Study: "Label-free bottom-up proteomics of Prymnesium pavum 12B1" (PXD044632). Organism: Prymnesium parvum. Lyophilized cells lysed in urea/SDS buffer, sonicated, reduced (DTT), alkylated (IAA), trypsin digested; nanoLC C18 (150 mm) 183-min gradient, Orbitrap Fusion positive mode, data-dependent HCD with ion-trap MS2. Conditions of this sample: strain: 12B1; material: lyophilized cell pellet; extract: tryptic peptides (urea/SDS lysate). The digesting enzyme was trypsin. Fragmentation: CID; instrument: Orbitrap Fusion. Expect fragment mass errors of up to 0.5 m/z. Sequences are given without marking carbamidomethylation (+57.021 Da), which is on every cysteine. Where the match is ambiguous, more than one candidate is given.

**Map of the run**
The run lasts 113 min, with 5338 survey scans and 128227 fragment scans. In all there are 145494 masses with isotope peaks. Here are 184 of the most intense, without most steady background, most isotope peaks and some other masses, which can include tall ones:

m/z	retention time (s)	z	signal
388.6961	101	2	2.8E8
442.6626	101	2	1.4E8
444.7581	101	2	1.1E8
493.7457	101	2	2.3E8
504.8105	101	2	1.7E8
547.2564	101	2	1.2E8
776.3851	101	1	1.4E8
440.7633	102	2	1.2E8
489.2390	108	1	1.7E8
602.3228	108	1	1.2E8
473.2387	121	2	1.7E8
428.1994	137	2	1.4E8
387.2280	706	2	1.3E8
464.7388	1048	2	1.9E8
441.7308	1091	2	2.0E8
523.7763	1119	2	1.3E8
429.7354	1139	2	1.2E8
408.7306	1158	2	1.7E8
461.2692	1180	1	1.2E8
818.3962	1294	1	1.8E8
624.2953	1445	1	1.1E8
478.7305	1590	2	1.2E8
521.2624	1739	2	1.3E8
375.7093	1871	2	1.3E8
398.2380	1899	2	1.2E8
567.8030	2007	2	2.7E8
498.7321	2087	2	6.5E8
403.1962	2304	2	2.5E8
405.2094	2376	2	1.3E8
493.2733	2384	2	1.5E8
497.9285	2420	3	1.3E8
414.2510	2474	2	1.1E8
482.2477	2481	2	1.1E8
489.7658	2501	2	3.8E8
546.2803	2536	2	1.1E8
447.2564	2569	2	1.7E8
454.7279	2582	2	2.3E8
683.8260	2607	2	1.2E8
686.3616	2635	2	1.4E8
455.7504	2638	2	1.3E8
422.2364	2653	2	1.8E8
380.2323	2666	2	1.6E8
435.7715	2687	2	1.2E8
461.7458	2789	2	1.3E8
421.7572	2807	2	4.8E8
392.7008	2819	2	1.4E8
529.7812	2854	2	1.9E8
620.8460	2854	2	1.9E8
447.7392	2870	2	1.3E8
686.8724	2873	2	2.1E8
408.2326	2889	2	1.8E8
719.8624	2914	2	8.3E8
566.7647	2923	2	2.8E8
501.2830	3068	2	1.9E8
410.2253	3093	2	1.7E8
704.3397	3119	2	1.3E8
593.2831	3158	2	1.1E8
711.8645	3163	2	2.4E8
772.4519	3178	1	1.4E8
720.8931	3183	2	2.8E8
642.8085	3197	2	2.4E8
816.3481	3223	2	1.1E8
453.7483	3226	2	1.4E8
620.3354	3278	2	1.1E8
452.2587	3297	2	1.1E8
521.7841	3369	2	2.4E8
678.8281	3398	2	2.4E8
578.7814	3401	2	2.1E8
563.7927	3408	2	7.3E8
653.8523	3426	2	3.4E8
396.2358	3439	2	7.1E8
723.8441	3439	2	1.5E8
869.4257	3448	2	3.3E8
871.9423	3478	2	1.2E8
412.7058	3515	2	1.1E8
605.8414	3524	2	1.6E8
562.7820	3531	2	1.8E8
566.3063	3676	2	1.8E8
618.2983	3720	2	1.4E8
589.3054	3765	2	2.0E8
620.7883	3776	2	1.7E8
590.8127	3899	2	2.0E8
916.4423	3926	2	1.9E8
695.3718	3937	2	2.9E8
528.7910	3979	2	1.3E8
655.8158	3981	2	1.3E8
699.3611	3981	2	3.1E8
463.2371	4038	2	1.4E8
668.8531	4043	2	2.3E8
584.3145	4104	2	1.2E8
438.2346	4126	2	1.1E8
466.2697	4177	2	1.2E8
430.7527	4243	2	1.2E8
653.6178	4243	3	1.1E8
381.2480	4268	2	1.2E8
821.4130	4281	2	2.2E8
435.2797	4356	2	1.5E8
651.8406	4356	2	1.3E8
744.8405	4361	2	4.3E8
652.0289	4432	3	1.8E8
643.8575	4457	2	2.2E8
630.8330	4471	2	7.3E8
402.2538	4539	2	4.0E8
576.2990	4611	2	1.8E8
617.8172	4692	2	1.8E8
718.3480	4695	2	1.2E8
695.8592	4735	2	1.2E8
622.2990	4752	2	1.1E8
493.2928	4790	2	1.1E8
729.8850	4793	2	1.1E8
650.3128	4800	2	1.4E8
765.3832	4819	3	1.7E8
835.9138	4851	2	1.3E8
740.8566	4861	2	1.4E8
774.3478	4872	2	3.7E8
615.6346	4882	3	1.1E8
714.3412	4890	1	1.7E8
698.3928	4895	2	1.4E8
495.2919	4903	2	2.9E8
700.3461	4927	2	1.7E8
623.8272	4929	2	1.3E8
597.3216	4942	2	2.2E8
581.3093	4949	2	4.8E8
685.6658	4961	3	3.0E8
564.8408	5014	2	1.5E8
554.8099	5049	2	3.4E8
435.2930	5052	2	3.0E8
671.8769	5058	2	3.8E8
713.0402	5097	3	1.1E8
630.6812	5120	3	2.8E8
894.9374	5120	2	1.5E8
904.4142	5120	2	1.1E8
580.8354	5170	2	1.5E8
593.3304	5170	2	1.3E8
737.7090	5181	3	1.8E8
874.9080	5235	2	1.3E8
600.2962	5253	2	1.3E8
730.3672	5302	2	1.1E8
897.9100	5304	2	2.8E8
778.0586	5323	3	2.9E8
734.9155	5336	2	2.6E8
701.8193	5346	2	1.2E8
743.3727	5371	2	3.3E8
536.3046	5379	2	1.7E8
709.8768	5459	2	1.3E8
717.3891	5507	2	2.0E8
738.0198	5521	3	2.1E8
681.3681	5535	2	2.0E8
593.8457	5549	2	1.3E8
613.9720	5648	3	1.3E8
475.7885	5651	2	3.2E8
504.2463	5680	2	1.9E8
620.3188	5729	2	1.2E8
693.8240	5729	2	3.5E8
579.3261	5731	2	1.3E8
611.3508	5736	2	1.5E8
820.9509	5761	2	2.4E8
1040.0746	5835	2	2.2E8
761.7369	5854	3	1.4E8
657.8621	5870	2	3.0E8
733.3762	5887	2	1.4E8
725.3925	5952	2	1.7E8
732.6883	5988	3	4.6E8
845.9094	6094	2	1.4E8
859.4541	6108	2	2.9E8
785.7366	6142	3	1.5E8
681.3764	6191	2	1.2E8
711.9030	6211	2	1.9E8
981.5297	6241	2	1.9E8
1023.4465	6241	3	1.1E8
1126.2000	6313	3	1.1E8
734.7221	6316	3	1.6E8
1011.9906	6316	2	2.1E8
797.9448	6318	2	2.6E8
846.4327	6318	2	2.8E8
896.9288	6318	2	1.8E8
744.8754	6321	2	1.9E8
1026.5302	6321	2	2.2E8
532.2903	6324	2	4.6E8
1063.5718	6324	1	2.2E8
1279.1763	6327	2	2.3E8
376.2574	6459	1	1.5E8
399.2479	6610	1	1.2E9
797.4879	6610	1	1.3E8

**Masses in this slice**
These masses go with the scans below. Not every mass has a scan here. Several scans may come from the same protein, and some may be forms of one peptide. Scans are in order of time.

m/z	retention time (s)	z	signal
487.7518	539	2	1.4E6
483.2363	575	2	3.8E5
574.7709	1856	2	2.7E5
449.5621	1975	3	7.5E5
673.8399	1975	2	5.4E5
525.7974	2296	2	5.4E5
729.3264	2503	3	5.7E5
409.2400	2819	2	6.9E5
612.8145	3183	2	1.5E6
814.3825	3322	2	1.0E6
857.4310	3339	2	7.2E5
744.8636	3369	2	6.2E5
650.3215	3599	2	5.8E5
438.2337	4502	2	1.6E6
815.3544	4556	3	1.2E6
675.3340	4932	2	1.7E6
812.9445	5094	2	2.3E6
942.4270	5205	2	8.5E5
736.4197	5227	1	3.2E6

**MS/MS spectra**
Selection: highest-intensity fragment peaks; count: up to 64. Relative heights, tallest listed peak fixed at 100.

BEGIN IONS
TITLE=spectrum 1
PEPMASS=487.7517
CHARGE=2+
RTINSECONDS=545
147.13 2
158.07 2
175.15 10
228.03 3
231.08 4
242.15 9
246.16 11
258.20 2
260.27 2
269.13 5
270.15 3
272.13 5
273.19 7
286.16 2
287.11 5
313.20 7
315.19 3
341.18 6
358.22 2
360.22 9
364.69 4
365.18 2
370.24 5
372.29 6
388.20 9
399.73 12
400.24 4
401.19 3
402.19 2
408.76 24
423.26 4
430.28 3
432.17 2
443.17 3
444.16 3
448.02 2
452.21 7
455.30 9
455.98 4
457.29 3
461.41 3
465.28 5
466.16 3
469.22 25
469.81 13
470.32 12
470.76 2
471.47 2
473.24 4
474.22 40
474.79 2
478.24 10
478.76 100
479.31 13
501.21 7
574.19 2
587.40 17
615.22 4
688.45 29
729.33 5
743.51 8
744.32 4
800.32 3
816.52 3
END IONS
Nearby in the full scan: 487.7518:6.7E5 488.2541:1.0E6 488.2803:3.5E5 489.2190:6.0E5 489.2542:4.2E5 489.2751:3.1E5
Proposed sequence: ASQTLNNAR 0.99
Protein: Dynein intermediate chain (AB1Y20_011866, A0AB34IHQ3)
Marked peaks: 158.07 [y1-NH3]; 175.15 [y1]; 246.16 [y2]; 269.13 [b3-H2O]; 287.11 [b3]; 360.22 [y3]; 370.24 [b4-H2O]; 388.20 [b4]; 399.73 [y7-H2O 2+]; 408.76 [y7 2+]; 457.29 [y4-NH3]; 473.24 [a5]; 474.22 [y4]; 478.76 [parent-H2O 2+]; 501.21 [b5]; 587.40 [y5]; 688.45 [y6]; 729.33 [b7]; 800.32 [b8]; 816.52 [y7]

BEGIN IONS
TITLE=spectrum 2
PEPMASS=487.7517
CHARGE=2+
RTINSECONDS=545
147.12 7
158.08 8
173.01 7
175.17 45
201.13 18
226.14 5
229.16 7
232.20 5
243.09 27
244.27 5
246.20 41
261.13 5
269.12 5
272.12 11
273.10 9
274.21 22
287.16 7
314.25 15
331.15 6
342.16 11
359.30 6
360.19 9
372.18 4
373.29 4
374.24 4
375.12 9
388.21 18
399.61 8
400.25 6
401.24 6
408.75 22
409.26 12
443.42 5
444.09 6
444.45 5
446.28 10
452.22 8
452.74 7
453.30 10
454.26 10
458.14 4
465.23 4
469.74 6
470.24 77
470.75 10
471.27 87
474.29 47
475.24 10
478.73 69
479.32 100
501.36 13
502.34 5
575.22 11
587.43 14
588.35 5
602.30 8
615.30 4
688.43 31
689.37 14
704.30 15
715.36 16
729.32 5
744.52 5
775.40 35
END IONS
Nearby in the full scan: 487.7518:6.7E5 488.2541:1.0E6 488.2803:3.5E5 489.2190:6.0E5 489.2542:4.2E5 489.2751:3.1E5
Same precursor as scan 1 and at about the same time. The peaks in common include that scan's b7, y1, y2, y3, y4, y5, y6 and y7 2+.
Proposed sequence: ASQTLNNAR 0.99
Protein: Dynein intermediate chain (AB1Y20_011866, A0AB34IHQ3)
Marked peaks: 158.08 [y1-NH3]; 175.17 [y1]; 229.16 [y2-NH3]; 246.20 [y2]; 269.12 [b3-H2O]; 287.16 [b3]; 342.16 [y3-H2O]; 360.19 [y3]; 388.21 [b4]; 408.75 [y7 2+]; 474.29 [y4]; 475.24 [y4 isotope]; 478.73 [parent-H2O 2+]; 501.36 [b5]; 502.34 [b5 isotope]; 587.43 [y5]; 588.35 [y5 isotope]; 615.30 [b6]; 688.43 [y6]; 689.37 [y6 isotope]; 729.32 [b7]

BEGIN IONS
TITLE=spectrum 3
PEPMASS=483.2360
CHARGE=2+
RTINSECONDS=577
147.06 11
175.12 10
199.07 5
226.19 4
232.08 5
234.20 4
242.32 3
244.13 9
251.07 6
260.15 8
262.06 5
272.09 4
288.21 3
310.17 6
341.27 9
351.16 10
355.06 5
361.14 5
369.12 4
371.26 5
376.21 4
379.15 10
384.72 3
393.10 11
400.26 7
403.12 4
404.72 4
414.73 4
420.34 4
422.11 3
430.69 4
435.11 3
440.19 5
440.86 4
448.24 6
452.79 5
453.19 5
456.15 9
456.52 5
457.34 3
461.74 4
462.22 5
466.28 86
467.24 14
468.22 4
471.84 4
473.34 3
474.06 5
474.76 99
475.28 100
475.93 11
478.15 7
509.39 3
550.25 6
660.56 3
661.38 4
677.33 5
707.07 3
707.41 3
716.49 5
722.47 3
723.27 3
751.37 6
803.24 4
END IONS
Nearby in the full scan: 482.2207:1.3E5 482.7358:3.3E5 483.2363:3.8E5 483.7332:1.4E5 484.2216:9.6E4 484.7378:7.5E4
Proposed sequence: not identified

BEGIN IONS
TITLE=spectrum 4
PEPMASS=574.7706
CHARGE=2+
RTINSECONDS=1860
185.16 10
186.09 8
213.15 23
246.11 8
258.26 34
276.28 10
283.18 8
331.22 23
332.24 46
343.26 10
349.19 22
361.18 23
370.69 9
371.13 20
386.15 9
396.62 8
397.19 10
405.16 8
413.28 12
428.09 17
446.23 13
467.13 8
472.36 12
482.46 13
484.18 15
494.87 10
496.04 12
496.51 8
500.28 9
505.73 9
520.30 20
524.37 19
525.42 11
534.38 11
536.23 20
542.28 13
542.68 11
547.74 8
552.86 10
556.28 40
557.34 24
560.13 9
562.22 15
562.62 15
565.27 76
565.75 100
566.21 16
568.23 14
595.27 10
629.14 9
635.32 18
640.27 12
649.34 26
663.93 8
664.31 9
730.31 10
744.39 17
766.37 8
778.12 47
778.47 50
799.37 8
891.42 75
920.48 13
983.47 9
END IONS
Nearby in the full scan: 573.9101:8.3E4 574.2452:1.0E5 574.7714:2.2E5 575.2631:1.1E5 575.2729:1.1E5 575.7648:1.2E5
Proposed sequence: TGVIEEDETR 0.99
Protein: Protein kinase domain-containing protein (AB1Y20_003744, A0AB34J5K2)
Marked peaks: 258.26 [b3]; 276.28 [y2]; 343.26 [a4]; 371.13 [b4]; 405.16 [y3]; 446.23 [y7 2+]; 472.36 [a5]; 496.04 [y8 2+]; 500.28 [b5]; 520.30 [y4]; 524.37 [y9 2+]; 565.75 [parent-H2O 2+]; 649.34 [y5]; 744.39 [b7]; 778.47 [y6]; 891.42 [y7]

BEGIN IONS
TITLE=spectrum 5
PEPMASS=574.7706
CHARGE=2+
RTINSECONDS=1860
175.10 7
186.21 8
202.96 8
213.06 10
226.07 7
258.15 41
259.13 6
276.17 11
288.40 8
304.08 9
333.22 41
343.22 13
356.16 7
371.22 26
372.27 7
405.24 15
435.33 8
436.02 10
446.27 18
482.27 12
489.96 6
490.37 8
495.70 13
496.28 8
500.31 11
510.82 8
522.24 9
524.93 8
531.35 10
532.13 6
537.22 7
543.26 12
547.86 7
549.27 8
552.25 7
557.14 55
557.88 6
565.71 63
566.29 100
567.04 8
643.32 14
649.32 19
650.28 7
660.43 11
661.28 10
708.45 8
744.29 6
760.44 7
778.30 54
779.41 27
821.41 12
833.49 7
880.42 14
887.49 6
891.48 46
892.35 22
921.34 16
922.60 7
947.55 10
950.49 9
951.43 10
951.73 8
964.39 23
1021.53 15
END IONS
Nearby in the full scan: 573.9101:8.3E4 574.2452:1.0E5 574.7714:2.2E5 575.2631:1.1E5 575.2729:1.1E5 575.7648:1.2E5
The same precursor as scan 4 and at about the same time. The peaks in common include scan 4's b7, y2, y3, y5, y6, y7, y7 2+ and y8 2+.
Proposed sequence: TGVIEEDETR 0.99
Protein: Protein kinase domain-containing protein (AB1Y20_003744, A0AB34J5K2)
Marked peaks: 175.10 [y1]; 258.15 [b3]; 276.17 [y2]; 343.22 [a4]; 371.22 [b4]; 372.27 [b4 isotope]; 405.24 [y3]; 446.27 [y7 2+]; 482.27 [b5-H2O]; 495.70 [y8 2+]; 500.31 [b5]; 565.71 [parent-H2O 2+]; 649.32 [y5]; 650.28 [y5 isotope]; 744.29 [b7]; 760.44 [y6-H2O]; 778.30 [y6]; 779.41 [y6 isotope]; 891.48 [y7]; 892.35 [y7 isotope]

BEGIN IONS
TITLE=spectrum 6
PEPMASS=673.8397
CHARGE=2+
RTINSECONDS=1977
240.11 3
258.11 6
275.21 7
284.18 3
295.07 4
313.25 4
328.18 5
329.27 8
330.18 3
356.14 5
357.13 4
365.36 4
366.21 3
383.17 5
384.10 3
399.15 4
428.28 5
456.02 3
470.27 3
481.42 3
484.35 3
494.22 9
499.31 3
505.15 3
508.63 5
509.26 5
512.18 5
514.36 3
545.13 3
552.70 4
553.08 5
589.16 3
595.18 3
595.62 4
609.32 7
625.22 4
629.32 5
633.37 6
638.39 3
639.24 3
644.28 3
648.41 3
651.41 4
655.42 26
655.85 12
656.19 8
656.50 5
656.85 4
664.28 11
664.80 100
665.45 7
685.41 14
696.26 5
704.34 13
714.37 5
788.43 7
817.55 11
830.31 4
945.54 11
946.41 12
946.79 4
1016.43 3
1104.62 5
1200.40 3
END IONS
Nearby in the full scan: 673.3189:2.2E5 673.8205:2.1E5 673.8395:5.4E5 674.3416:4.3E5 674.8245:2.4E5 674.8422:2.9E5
Proposed sequence: ELGTELAQDDKK 0.99
Protein: cGMP-dependent protein kinase (AB1Y20_006698, A0AB34J133)
Marked peaks: 275.21 [y2]; 383.17 [b4-H2O]; 512.18 [b5-H2O]; 609.32 [y11 2+]; 633.37 [y5]; 664.80 [parent-H2O 2+]; 704.34 [y6]; 714.37 [b7]; 817.55 [y7]; 946.41 [y8]; 1104.62 [y10]

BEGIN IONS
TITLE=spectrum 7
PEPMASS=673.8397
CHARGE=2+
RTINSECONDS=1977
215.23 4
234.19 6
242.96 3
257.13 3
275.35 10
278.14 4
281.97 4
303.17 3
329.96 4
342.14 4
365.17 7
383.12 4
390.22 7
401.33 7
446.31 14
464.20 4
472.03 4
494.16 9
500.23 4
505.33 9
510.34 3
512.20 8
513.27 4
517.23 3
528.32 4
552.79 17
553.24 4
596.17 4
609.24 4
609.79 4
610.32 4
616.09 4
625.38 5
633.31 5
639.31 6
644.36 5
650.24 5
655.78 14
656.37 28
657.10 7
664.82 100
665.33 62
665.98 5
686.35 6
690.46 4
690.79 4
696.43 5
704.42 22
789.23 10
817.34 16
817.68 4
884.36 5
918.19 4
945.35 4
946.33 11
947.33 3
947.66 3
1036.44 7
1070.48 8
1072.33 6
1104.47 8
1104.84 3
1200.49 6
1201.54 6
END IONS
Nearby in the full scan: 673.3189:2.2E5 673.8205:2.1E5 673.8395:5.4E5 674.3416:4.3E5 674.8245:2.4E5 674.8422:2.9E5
The same precursor as scan 6 and at about the same time. Shared peaks include scan 6's y2, y5, y6, y7, y8 and y10.
Proposed sequence: ELGTELAQDDKK 0.99
Protein: cGMP-dependent protein kinase (AB1Y20_006698, A0AB34J133)
Marked peaks: 215.23 [a2]; 257.13 [y2-H2O]; 275.35 [y2]; 383.12 [b4-H2O]; 390.22 [y3]; 401.33 [b4]; 505.33 [y4]; 512.20 [b5-H2O]; 552.79 [y10 2+]; 625.38 [b6-H2O]; 633.31 [y5]; 664.82 [parent-H2O 2+]; 696.43 [b7-H2O]; 704.42 [y6]; 817.34 [y7]; 946.33 [y8]; 947.33 [y8 isotope]; 1072.33 [b10]; 1104.47 [y10]

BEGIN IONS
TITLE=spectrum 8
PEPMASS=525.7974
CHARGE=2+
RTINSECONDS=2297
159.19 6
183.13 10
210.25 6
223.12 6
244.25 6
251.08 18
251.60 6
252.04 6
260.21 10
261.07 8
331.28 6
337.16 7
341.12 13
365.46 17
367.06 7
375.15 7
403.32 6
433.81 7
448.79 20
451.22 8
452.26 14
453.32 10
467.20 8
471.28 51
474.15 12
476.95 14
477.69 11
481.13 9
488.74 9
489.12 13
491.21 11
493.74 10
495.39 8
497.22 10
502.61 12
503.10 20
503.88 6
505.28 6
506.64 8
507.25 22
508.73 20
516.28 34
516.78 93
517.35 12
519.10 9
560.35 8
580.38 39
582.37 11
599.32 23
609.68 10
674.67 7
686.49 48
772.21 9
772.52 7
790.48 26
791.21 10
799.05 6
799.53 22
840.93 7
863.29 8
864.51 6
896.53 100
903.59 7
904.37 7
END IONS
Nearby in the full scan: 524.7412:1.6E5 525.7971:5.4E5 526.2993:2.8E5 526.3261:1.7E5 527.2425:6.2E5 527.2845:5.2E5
Proposed sequence: GPPLSQPLNK 0.99
Protein: Uncharacterized protein (AB1Y20_009978, A0AB34K7L1)
Marked peaks: 244.25 [y2-NH3]; 337.16 [a4]; 448.79 [y8 2+]; 452.26 [b5]; 471.28 [y4]; 516.78 [parent-H2O 2+]; 580.38 [b6]; 582.37 [y5-NH3]; 599.32 [y5]; 686.49 [y6]; 772.52 [b8-H2O]; 790.48 [b8]; 799.53 [y7]; 896.53 [y8]

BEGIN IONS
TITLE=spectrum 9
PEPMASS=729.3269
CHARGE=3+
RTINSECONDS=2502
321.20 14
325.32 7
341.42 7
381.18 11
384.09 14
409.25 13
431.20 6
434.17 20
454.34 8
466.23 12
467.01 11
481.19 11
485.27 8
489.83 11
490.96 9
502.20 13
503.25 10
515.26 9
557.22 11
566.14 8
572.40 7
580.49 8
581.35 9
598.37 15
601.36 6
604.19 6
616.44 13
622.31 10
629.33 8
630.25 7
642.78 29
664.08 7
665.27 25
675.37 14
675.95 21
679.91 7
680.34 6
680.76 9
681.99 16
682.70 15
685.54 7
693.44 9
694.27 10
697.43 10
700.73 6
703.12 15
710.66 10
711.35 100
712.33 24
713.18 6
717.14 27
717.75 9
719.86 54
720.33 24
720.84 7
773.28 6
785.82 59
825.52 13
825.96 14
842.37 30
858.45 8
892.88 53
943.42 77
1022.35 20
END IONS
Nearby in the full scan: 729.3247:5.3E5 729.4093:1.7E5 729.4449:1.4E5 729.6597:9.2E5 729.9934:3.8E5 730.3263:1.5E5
Proposed sequence: AASATTINGDGNHPDAAASAMDK 0.99
Protein: cGMP-dependent protein kinase (AB1Y20_006698, A0AB34J133)
Marked peaks: 485.27 [b6-H2O]; 557.22 [y11 2+]; 598.37 [b7-H2O]; 604.19 [y6-H2O]; 616.44 [b7]; 622.31 [y6]; 642.78 [y13 2+]; 675.37 [y7-H2O]; 693.44 [y7]; 719.86 [y15-H2O 2+]; 785.82 [y16 2+]; 842.37 [y17 2+]; 892.88 [y18 2+]; 943.42 [y19 2+]; 1022.35 [y21 2+]

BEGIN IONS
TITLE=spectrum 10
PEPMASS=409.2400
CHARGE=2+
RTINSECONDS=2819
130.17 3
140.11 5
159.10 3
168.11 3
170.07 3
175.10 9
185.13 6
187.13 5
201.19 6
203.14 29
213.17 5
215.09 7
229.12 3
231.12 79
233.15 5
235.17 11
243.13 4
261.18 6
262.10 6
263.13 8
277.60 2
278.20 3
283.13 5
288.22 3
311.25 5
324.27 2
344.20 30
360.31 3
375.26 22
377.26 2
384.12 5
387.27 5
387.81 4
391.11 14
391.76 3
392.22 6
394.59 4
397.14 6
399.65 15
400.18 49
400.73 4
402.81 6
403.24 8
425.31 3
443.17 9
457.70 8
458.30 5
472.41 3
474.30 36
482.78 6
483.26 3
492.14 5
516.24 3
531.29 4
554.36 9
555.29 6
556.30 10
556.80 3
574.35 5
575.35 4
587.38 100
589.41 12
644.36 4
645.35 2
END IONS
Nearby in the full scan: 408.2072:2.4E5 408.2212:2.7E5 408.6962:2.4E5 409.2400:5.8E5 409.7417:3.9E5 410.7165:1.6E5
Proposed sequence: TEIVSLR 0.75
Marked peaks: 175.10 [y1]; 203.14 [a2]; 213.17 [b2-H2O]; 231.12 [b2]; 288.22 [y2]; 344.20 [b3]; 375.26 [y3]; 400.18 [parent-H2O 2+]; 425.31 [b4-H2O]; 443.17 [b4]; 474.30 [y4]; 587.38 [y5]

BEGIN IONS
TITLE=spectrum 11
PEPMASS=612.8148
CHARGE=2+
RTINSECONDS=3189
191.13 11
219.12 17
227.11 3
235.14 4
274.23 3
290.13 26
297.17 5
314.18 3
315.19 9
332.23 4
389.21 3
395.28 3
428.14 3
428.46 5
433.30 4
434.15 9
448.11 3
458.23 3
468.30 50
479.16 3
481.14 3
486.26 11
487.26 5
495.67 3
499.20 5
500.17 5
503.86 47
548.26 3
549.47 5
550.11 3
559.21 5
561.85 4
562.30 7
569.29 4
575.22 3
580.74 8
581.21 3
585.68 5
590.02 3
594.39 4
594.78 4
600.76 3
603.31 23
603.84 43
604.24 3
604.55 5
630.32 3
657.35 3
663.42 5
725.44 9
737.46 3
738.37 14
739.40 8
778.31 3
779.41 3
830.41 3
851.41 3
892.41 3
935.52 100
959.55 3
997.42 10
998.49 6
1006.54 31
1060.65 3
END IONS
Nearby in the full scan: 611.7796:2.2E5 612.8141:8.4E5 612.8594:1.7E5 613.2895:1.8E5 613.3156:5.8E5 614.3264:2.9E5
Proposed sequence: SMAPIYQSTVK 0.99
Protein: Dynein intermediate chain (AB1Y20_011866, A0AB34IHQ3)
Marked peaks: 191.13 [a2]; 219.12 [b2]; 290.13 [b3]; 434.15 [y4]; 468.30 [y8 2+]; 500.17 [b5]; 503.86 [y9 2+]; 562.30 [y5]; 569.29 [y10 2+]; 603.84 [parent-H2O 2+]; 663.42 [b6]; 725.44 [y6]; 935.52 [y8]; 1006.54 [y9]

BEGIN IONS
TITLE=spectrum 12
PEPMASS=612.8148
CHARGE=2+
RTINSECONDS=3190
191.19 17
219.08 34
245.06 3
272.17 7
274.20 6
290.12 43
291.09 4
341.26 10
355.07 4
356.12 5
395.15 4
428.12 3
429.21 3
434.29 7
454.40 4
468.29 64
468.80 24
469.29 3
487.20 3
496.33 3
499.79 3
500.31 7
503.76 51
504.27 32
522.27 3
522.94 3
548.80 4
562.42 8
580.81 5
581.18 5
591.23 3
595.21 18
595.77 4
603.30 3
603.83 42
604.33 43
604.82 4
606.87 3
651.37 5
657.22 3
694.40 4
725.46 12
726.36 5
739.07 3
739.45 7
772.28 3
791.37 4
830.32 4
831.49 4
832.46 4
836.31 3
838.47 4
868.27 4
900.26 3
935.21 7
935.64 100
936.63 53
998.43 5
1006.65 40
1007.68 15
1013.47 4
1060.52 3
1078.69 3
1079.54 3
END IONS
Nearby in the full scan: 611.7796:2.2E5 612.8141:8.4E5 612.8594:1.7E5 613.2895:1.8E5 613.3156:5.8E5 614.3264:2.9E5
The same precursor as scan 11 and at about the same time. Recurring here: that scan's b5, y4, y5, y6, y8, y8 2+, y9 and y9 2+.
Proposed sequence: SMAPIYQSTVK 0.99
Protein: Dynein intermediate chain (AB1Y20_011866, A0AB34IHQ3)
Marked peaks: 191.19 [a2]; 219.08 [b2]; 272.17 [b3-H2O]; 290.12 [b3]; 434.29 [y4]; 468.29 [y8 2+]; 500.31 [b5]; 503.76 [y9 2+]; 562.42 [y5]; 603.83 [parent-H2O 2+]; 725.46 [y6]; 726.36 [y6 isotope]; 791.37 [b7]; 838.47 [y7]; 935.64 [y8]; 936.63 [y8 isotope]; 1006.65 [y9]; 1007.68 [y9 isotope]; 1060.52 [b10-H2O]; 1078.69 [b10]

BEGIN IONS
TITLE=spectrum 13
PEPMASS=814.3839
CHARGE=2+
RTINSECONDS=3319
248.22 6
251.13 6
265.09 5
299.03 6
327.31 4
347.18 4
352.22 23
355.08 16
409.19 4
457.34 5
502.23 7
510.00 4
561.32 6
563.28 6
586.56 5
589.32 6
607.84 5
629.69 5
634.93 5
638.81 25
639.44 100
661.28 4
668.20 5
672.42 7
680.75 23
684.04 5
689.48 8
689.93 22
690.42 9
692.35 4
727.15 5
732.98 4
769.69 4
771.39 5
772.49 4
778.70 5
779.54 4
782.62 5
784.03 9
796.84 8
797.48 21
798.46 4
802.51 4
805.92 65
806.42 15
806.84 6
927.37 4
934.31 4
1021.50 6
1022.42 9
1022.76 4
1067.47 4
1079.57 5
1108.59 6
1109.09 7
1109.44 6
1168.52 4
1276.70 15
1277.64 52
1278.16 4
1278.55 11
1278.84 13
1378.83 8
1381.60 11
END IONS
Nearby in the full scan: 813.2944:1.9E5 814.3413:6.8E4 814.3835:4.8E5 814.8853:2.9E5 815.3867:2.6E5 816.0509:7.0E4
Proposed sequence: SYTPASSEDETLVTK 0.99
Protein: Uncharacterized protein (AB1Y20_002071, A0AB34JA31)
Marked peaks: 248.22 [y2]; 251.13 [b2]; 347.18 [y3]; 352.22 [b3]; 561.32 [y5]; 589.32 [b6-H2O]; 638.81 [y12 2+]; 672.42 [y6-H2O]; 689.48 [y13 2+]; 690.42 [y6]; 1021.50 [y9]; 1067.47 [b10]; 1108.59 [y10]; 1168.52 [b11]; 1276.70 [y12]

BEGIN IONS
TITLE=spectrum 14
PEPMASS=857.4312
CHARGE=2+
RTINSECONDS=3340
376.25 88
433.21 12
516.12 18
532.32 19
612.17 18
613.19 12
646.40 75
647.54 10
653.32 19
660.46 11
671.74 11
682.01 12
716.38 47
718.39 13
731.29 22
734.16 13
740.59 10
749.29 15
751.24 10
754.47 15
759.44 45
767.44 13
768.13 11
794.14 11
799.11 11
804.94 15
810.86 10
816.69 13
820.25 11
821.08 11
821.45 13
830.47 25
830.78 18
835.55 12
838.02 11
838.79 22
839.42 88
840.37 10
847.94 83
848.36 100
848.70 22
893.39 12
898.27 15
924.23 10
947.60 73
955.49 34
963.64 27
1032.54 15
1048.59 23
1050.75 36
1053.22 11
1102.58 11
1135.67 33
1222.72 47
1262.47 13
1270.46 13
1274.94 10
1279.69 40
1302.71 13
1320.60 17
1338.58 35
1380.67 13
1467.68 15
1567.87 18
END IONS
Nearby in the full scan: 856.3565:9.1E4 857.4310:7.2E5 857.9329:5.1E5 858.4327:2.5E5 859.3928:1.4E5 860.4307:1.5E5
Proposed sequence: VFSTGSSTSTINGVTQK 0.99
Protein: Uncharacterized protein (AB1Y20_016058, A0AB34K098)
Marked peaks: 376.25 [y3]; 532.32 [y5]; 646.40 [y6]; 647.54 [y6 isotope]; 749.29 [b8-H2O]; 759.44 [y7]; 767.44 [b8]; 848.36 [parent-H2O 2+]; 947.60 [y9]; 955.49 [b10]; 1048.59 [y10]; 1135.67 [y11]; 1222.72 [y12]; 1279.69 [y13]; 1320.60 [b14-H2O]; 1338.58 [b14]; 1380.67 [y14]; 1467.68 [y15]; 1567.87 [b16]

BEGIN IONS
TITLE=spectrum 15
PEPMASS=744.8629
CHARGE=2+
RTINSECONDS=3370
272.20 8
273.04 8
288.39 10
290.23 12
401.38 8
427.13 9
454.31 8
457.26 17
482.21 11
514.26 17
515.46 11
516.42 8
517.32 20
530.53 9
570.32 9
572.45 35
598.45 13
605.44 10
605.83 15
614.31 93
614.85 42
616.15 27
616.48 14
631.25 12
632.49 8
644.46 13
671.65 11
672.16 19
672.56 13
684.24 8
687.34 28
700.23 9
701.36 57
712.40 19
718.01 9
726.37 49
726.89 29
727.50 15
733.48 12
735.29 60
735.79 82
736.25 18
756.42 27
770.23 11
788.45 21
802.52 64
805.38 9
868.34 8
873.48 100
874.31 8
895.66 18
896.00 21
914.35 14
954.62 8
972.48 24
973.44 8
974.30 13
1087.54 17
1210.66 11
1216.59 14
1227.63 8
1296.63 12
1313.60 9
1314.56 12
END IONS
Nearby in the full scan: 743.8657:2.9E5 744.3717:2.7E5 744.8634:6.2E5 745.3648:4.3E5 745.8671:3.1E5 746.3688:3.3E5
Proposed sequence: SGQEDVATGNELIR 0.99
Protein: K Homology domain-containing protein (AB1Y20_023539, A0AB34JE13)
Marked peaks: 288.39 [y2]; 401.38 [y3]; 517.32 [b5]; 530.53 [y4]; 616.15 [b6]; 644.46 [y5]; 684.24 [y6-NH3]; 687.34 [b7]; 701.36 [y6]; 735.79 [parent-H2O 2+]; 770.23 [b8-H2O]; 788.45 [b8]; 802.52 [y7]; 873.48 [y8]; 874.31 [y8 isotope]; 954.62 [y9-H2O]; 972.48 [y9]; 973.44 [y9 isotope]; 1087.54 [y10]; 1216.59 [y11]; 1296.63 [b13-H2O]; 1314.56 [b13]

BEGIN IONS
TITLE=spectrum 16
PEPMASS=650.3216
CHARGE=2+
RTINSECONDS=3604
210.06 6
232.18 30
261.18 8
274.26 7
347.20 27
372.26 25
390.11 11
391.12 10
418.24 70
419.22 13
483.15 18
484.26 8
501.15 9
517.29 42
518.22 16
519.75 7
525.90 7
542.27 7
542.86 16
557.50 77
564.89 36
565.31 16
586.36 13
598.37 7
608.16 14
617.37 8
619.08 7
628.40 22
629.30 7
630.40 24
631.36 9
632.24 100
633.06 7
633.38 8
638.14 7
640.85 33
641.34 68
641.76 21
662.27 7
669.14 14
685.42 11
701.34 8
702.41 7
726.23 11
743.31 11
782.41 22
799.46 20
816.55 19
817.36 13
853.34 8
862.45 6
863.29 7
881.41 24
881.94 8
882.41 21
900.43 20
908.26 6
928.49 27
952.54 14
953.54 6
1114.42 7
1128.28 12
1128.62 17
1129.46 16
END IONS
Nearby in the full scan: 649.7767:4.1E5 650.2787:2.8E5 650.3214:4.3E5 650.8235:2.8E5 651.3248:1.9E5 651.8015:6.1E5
Proposed sequence: NAWENGAPSVVR 0.99
Protein: K Homology domain-containing protein (AB1Y20_023539, A0AB34JE13)
Marked peaks: 274.26 [y2]; 372.26 [b3]; 483.15 [b4-H2O]; 501.15 [b4]; 557.50 [y5]; 598.37 [b5-NH3]; 628.40 [y6]; 629.30 [y6 isotope]; 641.34 [parent-H2O 2+]; 685.42 [y7]; 726.23 [b7-NH3]; 743.31 [b7]; 782.41 [y8-NH3]; 799.46 [y8]; 928.49 [y9]

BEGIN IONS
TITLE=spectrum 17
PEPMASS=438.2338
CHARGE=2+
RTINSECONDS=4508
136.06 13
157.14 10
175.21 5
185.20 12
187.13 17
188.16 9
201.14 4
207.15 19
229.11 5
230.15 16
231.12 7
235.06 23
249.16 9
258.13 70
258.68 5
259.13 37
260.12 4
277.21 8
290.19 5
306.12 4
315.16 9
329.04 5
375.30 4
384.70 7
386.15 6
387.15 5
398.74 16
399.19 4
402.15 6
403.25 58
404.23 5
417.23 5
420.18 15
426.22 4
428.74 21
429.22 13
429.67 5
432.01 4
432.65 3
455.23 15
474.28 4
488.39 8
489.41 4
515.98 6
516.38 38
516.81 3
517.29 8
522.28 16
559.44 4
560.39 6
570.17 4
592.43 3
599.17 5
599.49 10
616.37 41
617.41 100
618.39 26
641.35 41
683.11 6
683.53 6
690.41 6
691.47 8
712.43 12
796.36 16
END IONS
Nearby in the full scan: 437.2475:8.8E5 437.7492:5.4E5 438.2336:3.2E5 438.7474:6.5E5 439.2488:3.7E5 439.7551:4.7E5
Proposed sequence: no peptide assigned

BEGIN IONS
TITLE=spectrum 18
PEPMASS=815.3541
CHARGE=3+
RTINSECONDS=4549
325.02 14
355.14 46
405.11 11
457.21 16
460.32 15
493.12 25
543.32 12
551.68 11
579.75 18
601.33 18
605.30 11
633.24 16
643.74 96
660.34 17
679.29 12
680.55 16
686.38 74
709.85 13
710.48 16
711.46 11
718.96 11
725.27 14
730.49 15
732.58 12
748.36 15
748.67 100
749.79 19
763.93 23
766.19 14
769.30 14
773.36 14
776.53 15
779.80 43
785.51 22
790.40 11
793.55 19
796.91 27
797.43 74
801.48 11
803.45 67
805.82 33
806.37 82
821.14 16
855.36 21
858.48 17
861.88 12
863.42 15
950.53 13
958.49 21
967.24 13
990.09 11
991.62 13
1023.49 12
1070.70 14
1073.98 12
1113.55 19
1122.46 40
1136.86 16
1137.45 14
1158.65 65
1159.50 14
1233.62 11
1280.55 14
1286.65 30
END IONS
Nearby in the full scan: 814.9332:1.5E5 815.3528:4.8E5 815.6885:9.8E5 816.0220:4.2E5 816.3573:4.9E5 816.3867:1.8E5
Proposed sequence: AEPPWDHDPLPSDEGDPENQAK 0.99
Protein: cGMP-dependent protein kinase (AB1Y20_006698, A0AB34J133)
Marked peaks: 460.32 [y4]; 579.75 [b10 2+]; 643.74 [y12 2+]; 686.38 [y6]; 748.67 [y14 2+ or y20 3+]; 797.43 [y15-H2O 2+]; 801.48 [y7]; 806.37 [y15 2+]; 858.48 [y8]; 1073.98 [y19 2+]; 1122.46 [y20 2+]; 1158.65 [b10]; 1159.50 [b10 isotope]; 1286.65 [y12]

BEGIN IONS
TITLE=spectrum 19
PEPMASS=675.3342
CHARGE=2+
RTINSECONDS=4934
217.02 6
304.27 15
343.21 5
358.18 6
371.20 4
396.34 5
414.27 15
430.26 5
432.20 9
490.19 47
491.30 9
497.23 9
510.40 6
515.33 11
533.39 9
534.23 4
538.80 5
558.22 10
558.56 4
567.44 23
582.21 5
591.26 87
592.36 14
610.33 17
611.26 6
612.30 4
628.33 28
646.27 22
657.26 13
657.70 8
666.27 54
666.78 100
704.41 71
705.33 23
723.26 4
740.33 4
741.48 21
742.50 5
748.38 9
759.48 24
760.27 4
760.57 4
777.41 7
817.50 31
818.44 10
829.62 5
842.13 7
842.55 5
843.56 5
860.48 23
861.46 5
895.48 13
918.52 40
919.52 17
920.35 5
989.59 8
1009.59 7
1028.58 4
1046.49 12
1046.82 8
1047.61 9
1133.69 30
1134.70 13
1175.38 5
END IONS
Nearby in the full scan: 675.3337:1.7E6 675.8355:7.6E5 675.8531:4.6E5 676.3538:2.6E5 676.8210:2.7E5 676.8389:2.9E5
Proposed sequence: SESGATLLTWER 0.99
Protein: cGMP-dependent protein kinase (AB1Y20_006698, A0AB34J133)
Marked peaks: 217.02 [b2]; 304.27 [y2 or b3]; 343.21 [b4-H2O]; 414.27 [b5-H2O]; 432.20 [b5]; 490.19 [y3]; 491.30 [y3 isotope]; 515.33 [b6-H2O]; 533.39 [b6]; 534.23 [b6 isotope]; 567.44 [y10 2+]; 591.26 [y4]; 592.36 [y4 isotope]; 628.33 [b7-H2O]; 646.27 [b7]; 666.78 [parent-H2O 2+]; 704.41 [y5]; 705.33 [y5 isotope]; 741.48 [b8-H2O]; 742.50 [b8-H2O isotope]; 759.48 [b8]; 817.50 [y6]; 818.44 [y6 isotope]; 842.55 [b9-H2O]; 860.48 [b9]; 861.46 [b9 isotope]; 918.52 [y7]; 919.52 [y7 isotope]; 989.59 [y8]; 1046.49 [b10 or y9]; 1133.69 [y10]; 1134.70 [y10 isotope]

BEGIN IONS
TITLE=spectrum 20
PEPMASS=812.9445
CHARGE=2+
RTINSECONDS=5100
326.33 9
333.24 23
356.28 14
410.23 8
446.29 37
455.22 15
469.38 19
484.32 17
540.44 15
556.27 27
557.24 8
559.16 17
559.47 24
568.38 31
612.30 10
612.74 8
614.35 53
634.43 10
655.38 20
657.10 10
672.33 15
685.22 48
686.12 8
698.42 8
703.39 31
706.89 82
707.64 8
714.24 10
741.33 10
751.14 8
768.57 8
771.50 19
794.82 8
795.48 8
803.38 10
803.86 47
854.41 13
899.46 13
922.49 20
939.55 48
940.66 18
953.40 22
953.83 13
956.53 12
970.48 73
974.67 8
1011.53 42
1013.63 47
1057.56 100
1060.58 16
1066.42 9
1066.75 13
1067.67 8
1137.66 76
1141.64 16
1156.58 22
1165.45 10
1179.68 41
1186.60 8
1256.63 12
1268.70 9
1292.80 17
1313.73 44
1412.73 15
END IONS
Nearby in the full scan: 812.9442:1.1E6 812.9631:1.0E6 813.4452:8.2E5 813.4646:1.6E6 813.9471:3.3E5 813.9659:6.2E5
Proposed sequence: LLELVSPTSAPGVEGR 0.90
Protein: Uncharacterized protein (AB1Y20_009978, A0AB34K7L1)
Marked peaks: 356.28 [b3]; 469.38 [b4]; 540.44 [a5]; 568.38 [b5]; 614.35 [y6]; 655.38 [b6]; 685.22 [y7]; 686.12 [y7 isotope]; 803.86 [parent-H2O 2+]; 922.49 [b9-H2O]; 970.48 [y10]; 1011.53 [b10]; 1057.56 [y11]; 1156.58 [y12]

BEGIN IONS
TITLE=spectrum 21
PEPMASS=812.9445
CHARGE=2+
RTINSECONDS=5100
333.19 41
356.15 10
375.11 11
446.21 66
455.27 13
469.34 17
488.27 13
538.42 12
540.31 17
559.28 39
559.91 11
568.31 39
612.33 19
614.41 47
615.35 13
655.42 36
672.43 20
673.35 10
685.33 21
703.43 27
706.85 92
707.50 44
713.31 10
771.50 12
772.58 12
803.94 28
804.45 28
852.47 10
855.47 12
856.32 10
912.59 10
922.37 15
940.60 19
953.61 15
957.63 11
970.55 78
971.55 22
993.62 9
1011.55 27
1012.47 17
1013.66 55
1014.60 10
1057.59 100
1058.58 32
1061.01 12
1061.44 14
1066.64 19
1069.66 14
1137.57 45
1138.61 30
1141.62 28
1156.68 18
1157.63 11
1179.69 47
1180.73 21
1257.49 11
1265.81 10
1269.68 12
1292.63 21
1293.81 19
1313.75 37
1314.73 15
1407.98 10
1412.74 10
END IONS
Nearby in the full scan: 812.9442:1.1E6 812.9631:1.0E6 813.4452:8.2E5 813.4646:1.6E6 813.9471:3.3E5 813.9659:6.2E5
The same precursor as scan 20 and at about the same time. The peaks in common include that scan's b5, b6, b10, y6, y7, y10, y11 and y12.
Proposed sequence: LLELVSPTSAPGVEGR 0.90
Protein: Uncharacterized protein (AB1Y20_009978, A0AB34K7L1)
Marked peaks: 356.15 [b3]; 469.34 [b4]; 540.31 [a5]; 568.31 [b5]; 614.41 [y6]; 615.35 [y6 isotope]; 655.42 [b6]; 685.33 [y7]; 803.94 [parent-H2O 2+]; 855.47 [y9-H2O]; 912.59 [a9]; 940.60 [b9]; 970.55 [y10]; 971.55 [y10 isotope]; 993.62 [b10-H2O]; 1011.55 [b10]; 1012.47 [b10 isotope]; 1057.59 [y11]; 1058.58 [y11 isotope]; 1156.68 [y12]; 1157.63 [y12 isotope]; 1269.68 [y13]

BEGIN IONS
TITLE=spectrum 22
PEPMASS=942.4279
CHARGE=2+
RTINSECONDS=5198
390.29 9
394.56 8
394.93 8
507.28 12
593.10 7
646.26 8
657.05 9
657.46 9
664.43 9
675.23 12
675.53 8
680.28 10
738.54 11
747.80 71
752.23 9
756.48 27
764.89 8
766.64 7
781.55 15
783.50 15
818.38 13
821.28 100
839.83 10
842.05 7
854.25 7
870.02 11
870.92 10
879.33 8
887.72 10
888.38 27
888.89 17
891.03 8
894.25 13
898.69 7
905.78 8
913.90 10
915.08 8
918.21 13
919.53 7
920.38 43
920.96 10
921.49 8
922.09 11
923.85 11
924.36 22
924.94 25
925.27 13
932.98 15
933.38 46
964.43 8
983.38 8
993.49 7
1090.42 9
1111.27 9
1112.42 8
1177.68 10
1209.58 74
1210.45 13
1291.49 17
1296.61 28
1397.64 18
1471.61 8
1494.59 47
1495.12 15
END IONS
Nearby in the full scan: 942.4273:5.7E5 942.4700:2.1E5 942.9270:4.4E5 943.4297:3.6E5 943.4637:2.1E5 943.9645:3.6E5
Proposed sequence: LEFPTSPESEMESSVSK 0.99
Protein: Uncharacterized protein (AB1Y20_009978, A0AB34K7L1)
Marked peaks: 390.29 [b3]; 507.28 [y5]; 657.46 [b6-H2O]; 675.23 [b6]; 747.80 [y14 2+]; 821.28 [y15 2+]; 933.38 [parent-H2O 2+]; 983.38 [y9]; 1209.58 [y11]; 1210.45 [y11 isotope]; 1296.61 [y12]; 1397.64 [y13]; 1494.59 [y14]

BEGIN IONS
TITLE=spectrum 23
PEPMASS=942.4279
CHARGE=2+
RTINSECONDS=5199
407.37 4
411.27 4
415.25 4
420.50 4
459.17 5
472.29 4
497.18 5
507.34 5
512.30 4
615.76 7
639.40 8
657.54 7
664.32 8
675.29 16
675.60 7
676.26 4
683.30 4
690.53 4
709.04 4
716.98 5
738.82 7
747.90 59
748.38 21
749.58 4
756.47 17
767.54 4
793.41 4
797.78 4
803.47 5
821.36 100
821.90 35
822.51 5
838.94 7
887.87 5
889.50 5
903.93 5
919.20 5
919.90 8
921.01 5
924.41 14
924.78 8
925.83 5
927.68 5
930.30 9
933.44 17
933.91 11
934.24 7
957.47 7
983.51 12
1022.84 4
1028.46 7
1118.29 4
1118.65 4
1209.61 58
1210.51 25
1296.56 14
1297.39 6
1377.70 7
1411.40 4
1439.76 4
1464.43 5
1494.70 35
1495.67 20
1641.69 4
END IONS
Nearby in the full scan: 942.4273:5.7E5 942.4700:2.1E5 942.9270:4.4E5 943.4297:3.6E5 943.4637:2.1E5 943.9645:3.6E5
The same precursor as scan 22 and at about the same time. The peaks in common include that scan's b6, y5, y9, y11, y12, y14, y14 2+ and y15 2+.
Proposed sequence: LEFPTSPESEMESSVSK 0.99
Protein: Uncharacterized protein (AB1Y20_009978, A0AB34K7L1)
Marked peaks: 507.34 [y5]; 675.29 [b6]; 747.90 [y14 2+]; 767.54 [y7]; 821.36 [y15 2+]; 933.44 [parent-H2O 2+]; 983.51 [y9]; 1209.61 [y11]; 1210.51 [y11 isotope]; 1296.56 [y12]; 1297.39 [y12 isotope]; 1377.70 [b12]; 1494.70 [y14]; 1495.67 [y14 isotope]; 1641.69 [y15]

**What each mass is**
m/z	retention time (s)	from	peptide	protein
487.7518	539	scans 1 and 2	ASQTLNNAR	Dynein intermediate chain (A0AB34IHQ3)
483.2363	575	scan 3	unknown	-
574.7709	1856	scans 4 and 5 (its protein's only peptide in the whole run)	TGVIEEDETR	Protein kinase domain-containing protein (A0AB34J5K2) (rests on one peptide)
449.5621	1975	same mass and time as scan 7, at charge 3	ELGTELAQDDKK	cGMP-dependent protein kinase (A0AB34J133)
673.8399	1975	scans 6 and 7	ELGTELAQDDKK	cGMP-dependent protein kinase (A0AB34J133)
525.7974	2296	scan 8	GPPLSQPLNK	Uncharacterized protein (A0AB34K7L1)
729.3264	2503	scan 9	AASATTINGDGNHPDAAASAMDK	cGMP-dependent protein kinase (A0AB34J133)
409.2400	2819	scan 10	TEIVSLR (uncertain)	-
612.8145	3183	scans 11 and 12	SMAPIYQSTVK	Dynein intermediate chain (A0AB34IHQ3)
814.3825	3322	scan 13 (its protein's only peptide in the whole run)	SYTPASSEDETLVTK	Uncharacterized protein (A0AB34JA31) (rests on one peptide)
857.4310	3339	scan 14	VFSTGSSTSTINGVTQK	Uncharacterized protein (A0AB34K098)
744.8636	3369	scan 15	SGQEDVATGNELIR	K Homology domain-containing protein (A0AB34JE13)
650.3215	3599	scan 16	NAWENGAPSVVR	K Homology domain-containing protein (A0AB34JE13)
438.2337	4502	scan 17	unknown	-
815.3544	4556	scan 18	AEPPWDHDPLPSDEGDPENQAK	cGMP-dependent protein kinase (A0AB34J133)
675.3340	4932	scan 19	SESGATLLTWER	cGMP-dependent protein kinase (A0AB34J133)
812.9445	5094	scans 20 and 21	LLELVSPTSAPGVEGR	Uncharacterized protein (A0AB34K7L1)
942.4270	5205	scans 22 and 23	LEFPTSPESEMESSVSK	Uncharacterized protein (A0AB34K7L1)
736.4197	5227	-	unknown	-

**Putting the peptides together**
- Scans 1, 2, 11 and 12: 2 peptides of Dynein intermediate chain (AB1Y20_011866, A0AB34IHQ3). These scans cover residues 161-169 and 382-392 of its 700 residues.
- Scans 6, 7, 9, 18 and 19: 4 peptides of cGMP-dependent protein kinase (AB1Y20_006698, A0AB34J133). These scans cover residues 223-244, 528-539, 761-772 and 1189-1211 of its 1218 residues.
- Scans 8, 20, 21, 22 and 23: 3 peptides of Uncharacterized protein (AB1Y20_009978, A0AB34K7L1). These scans cover residues 265-274, 424-439 and 644-660 of its 814 residues.
- Scans 15 and 16: 2 peptides of K Homology domain-containing protein (AB1Y20_023539, A0AB34JE13). These scans cover residues 159-170 and 343-356 of its 695 residues.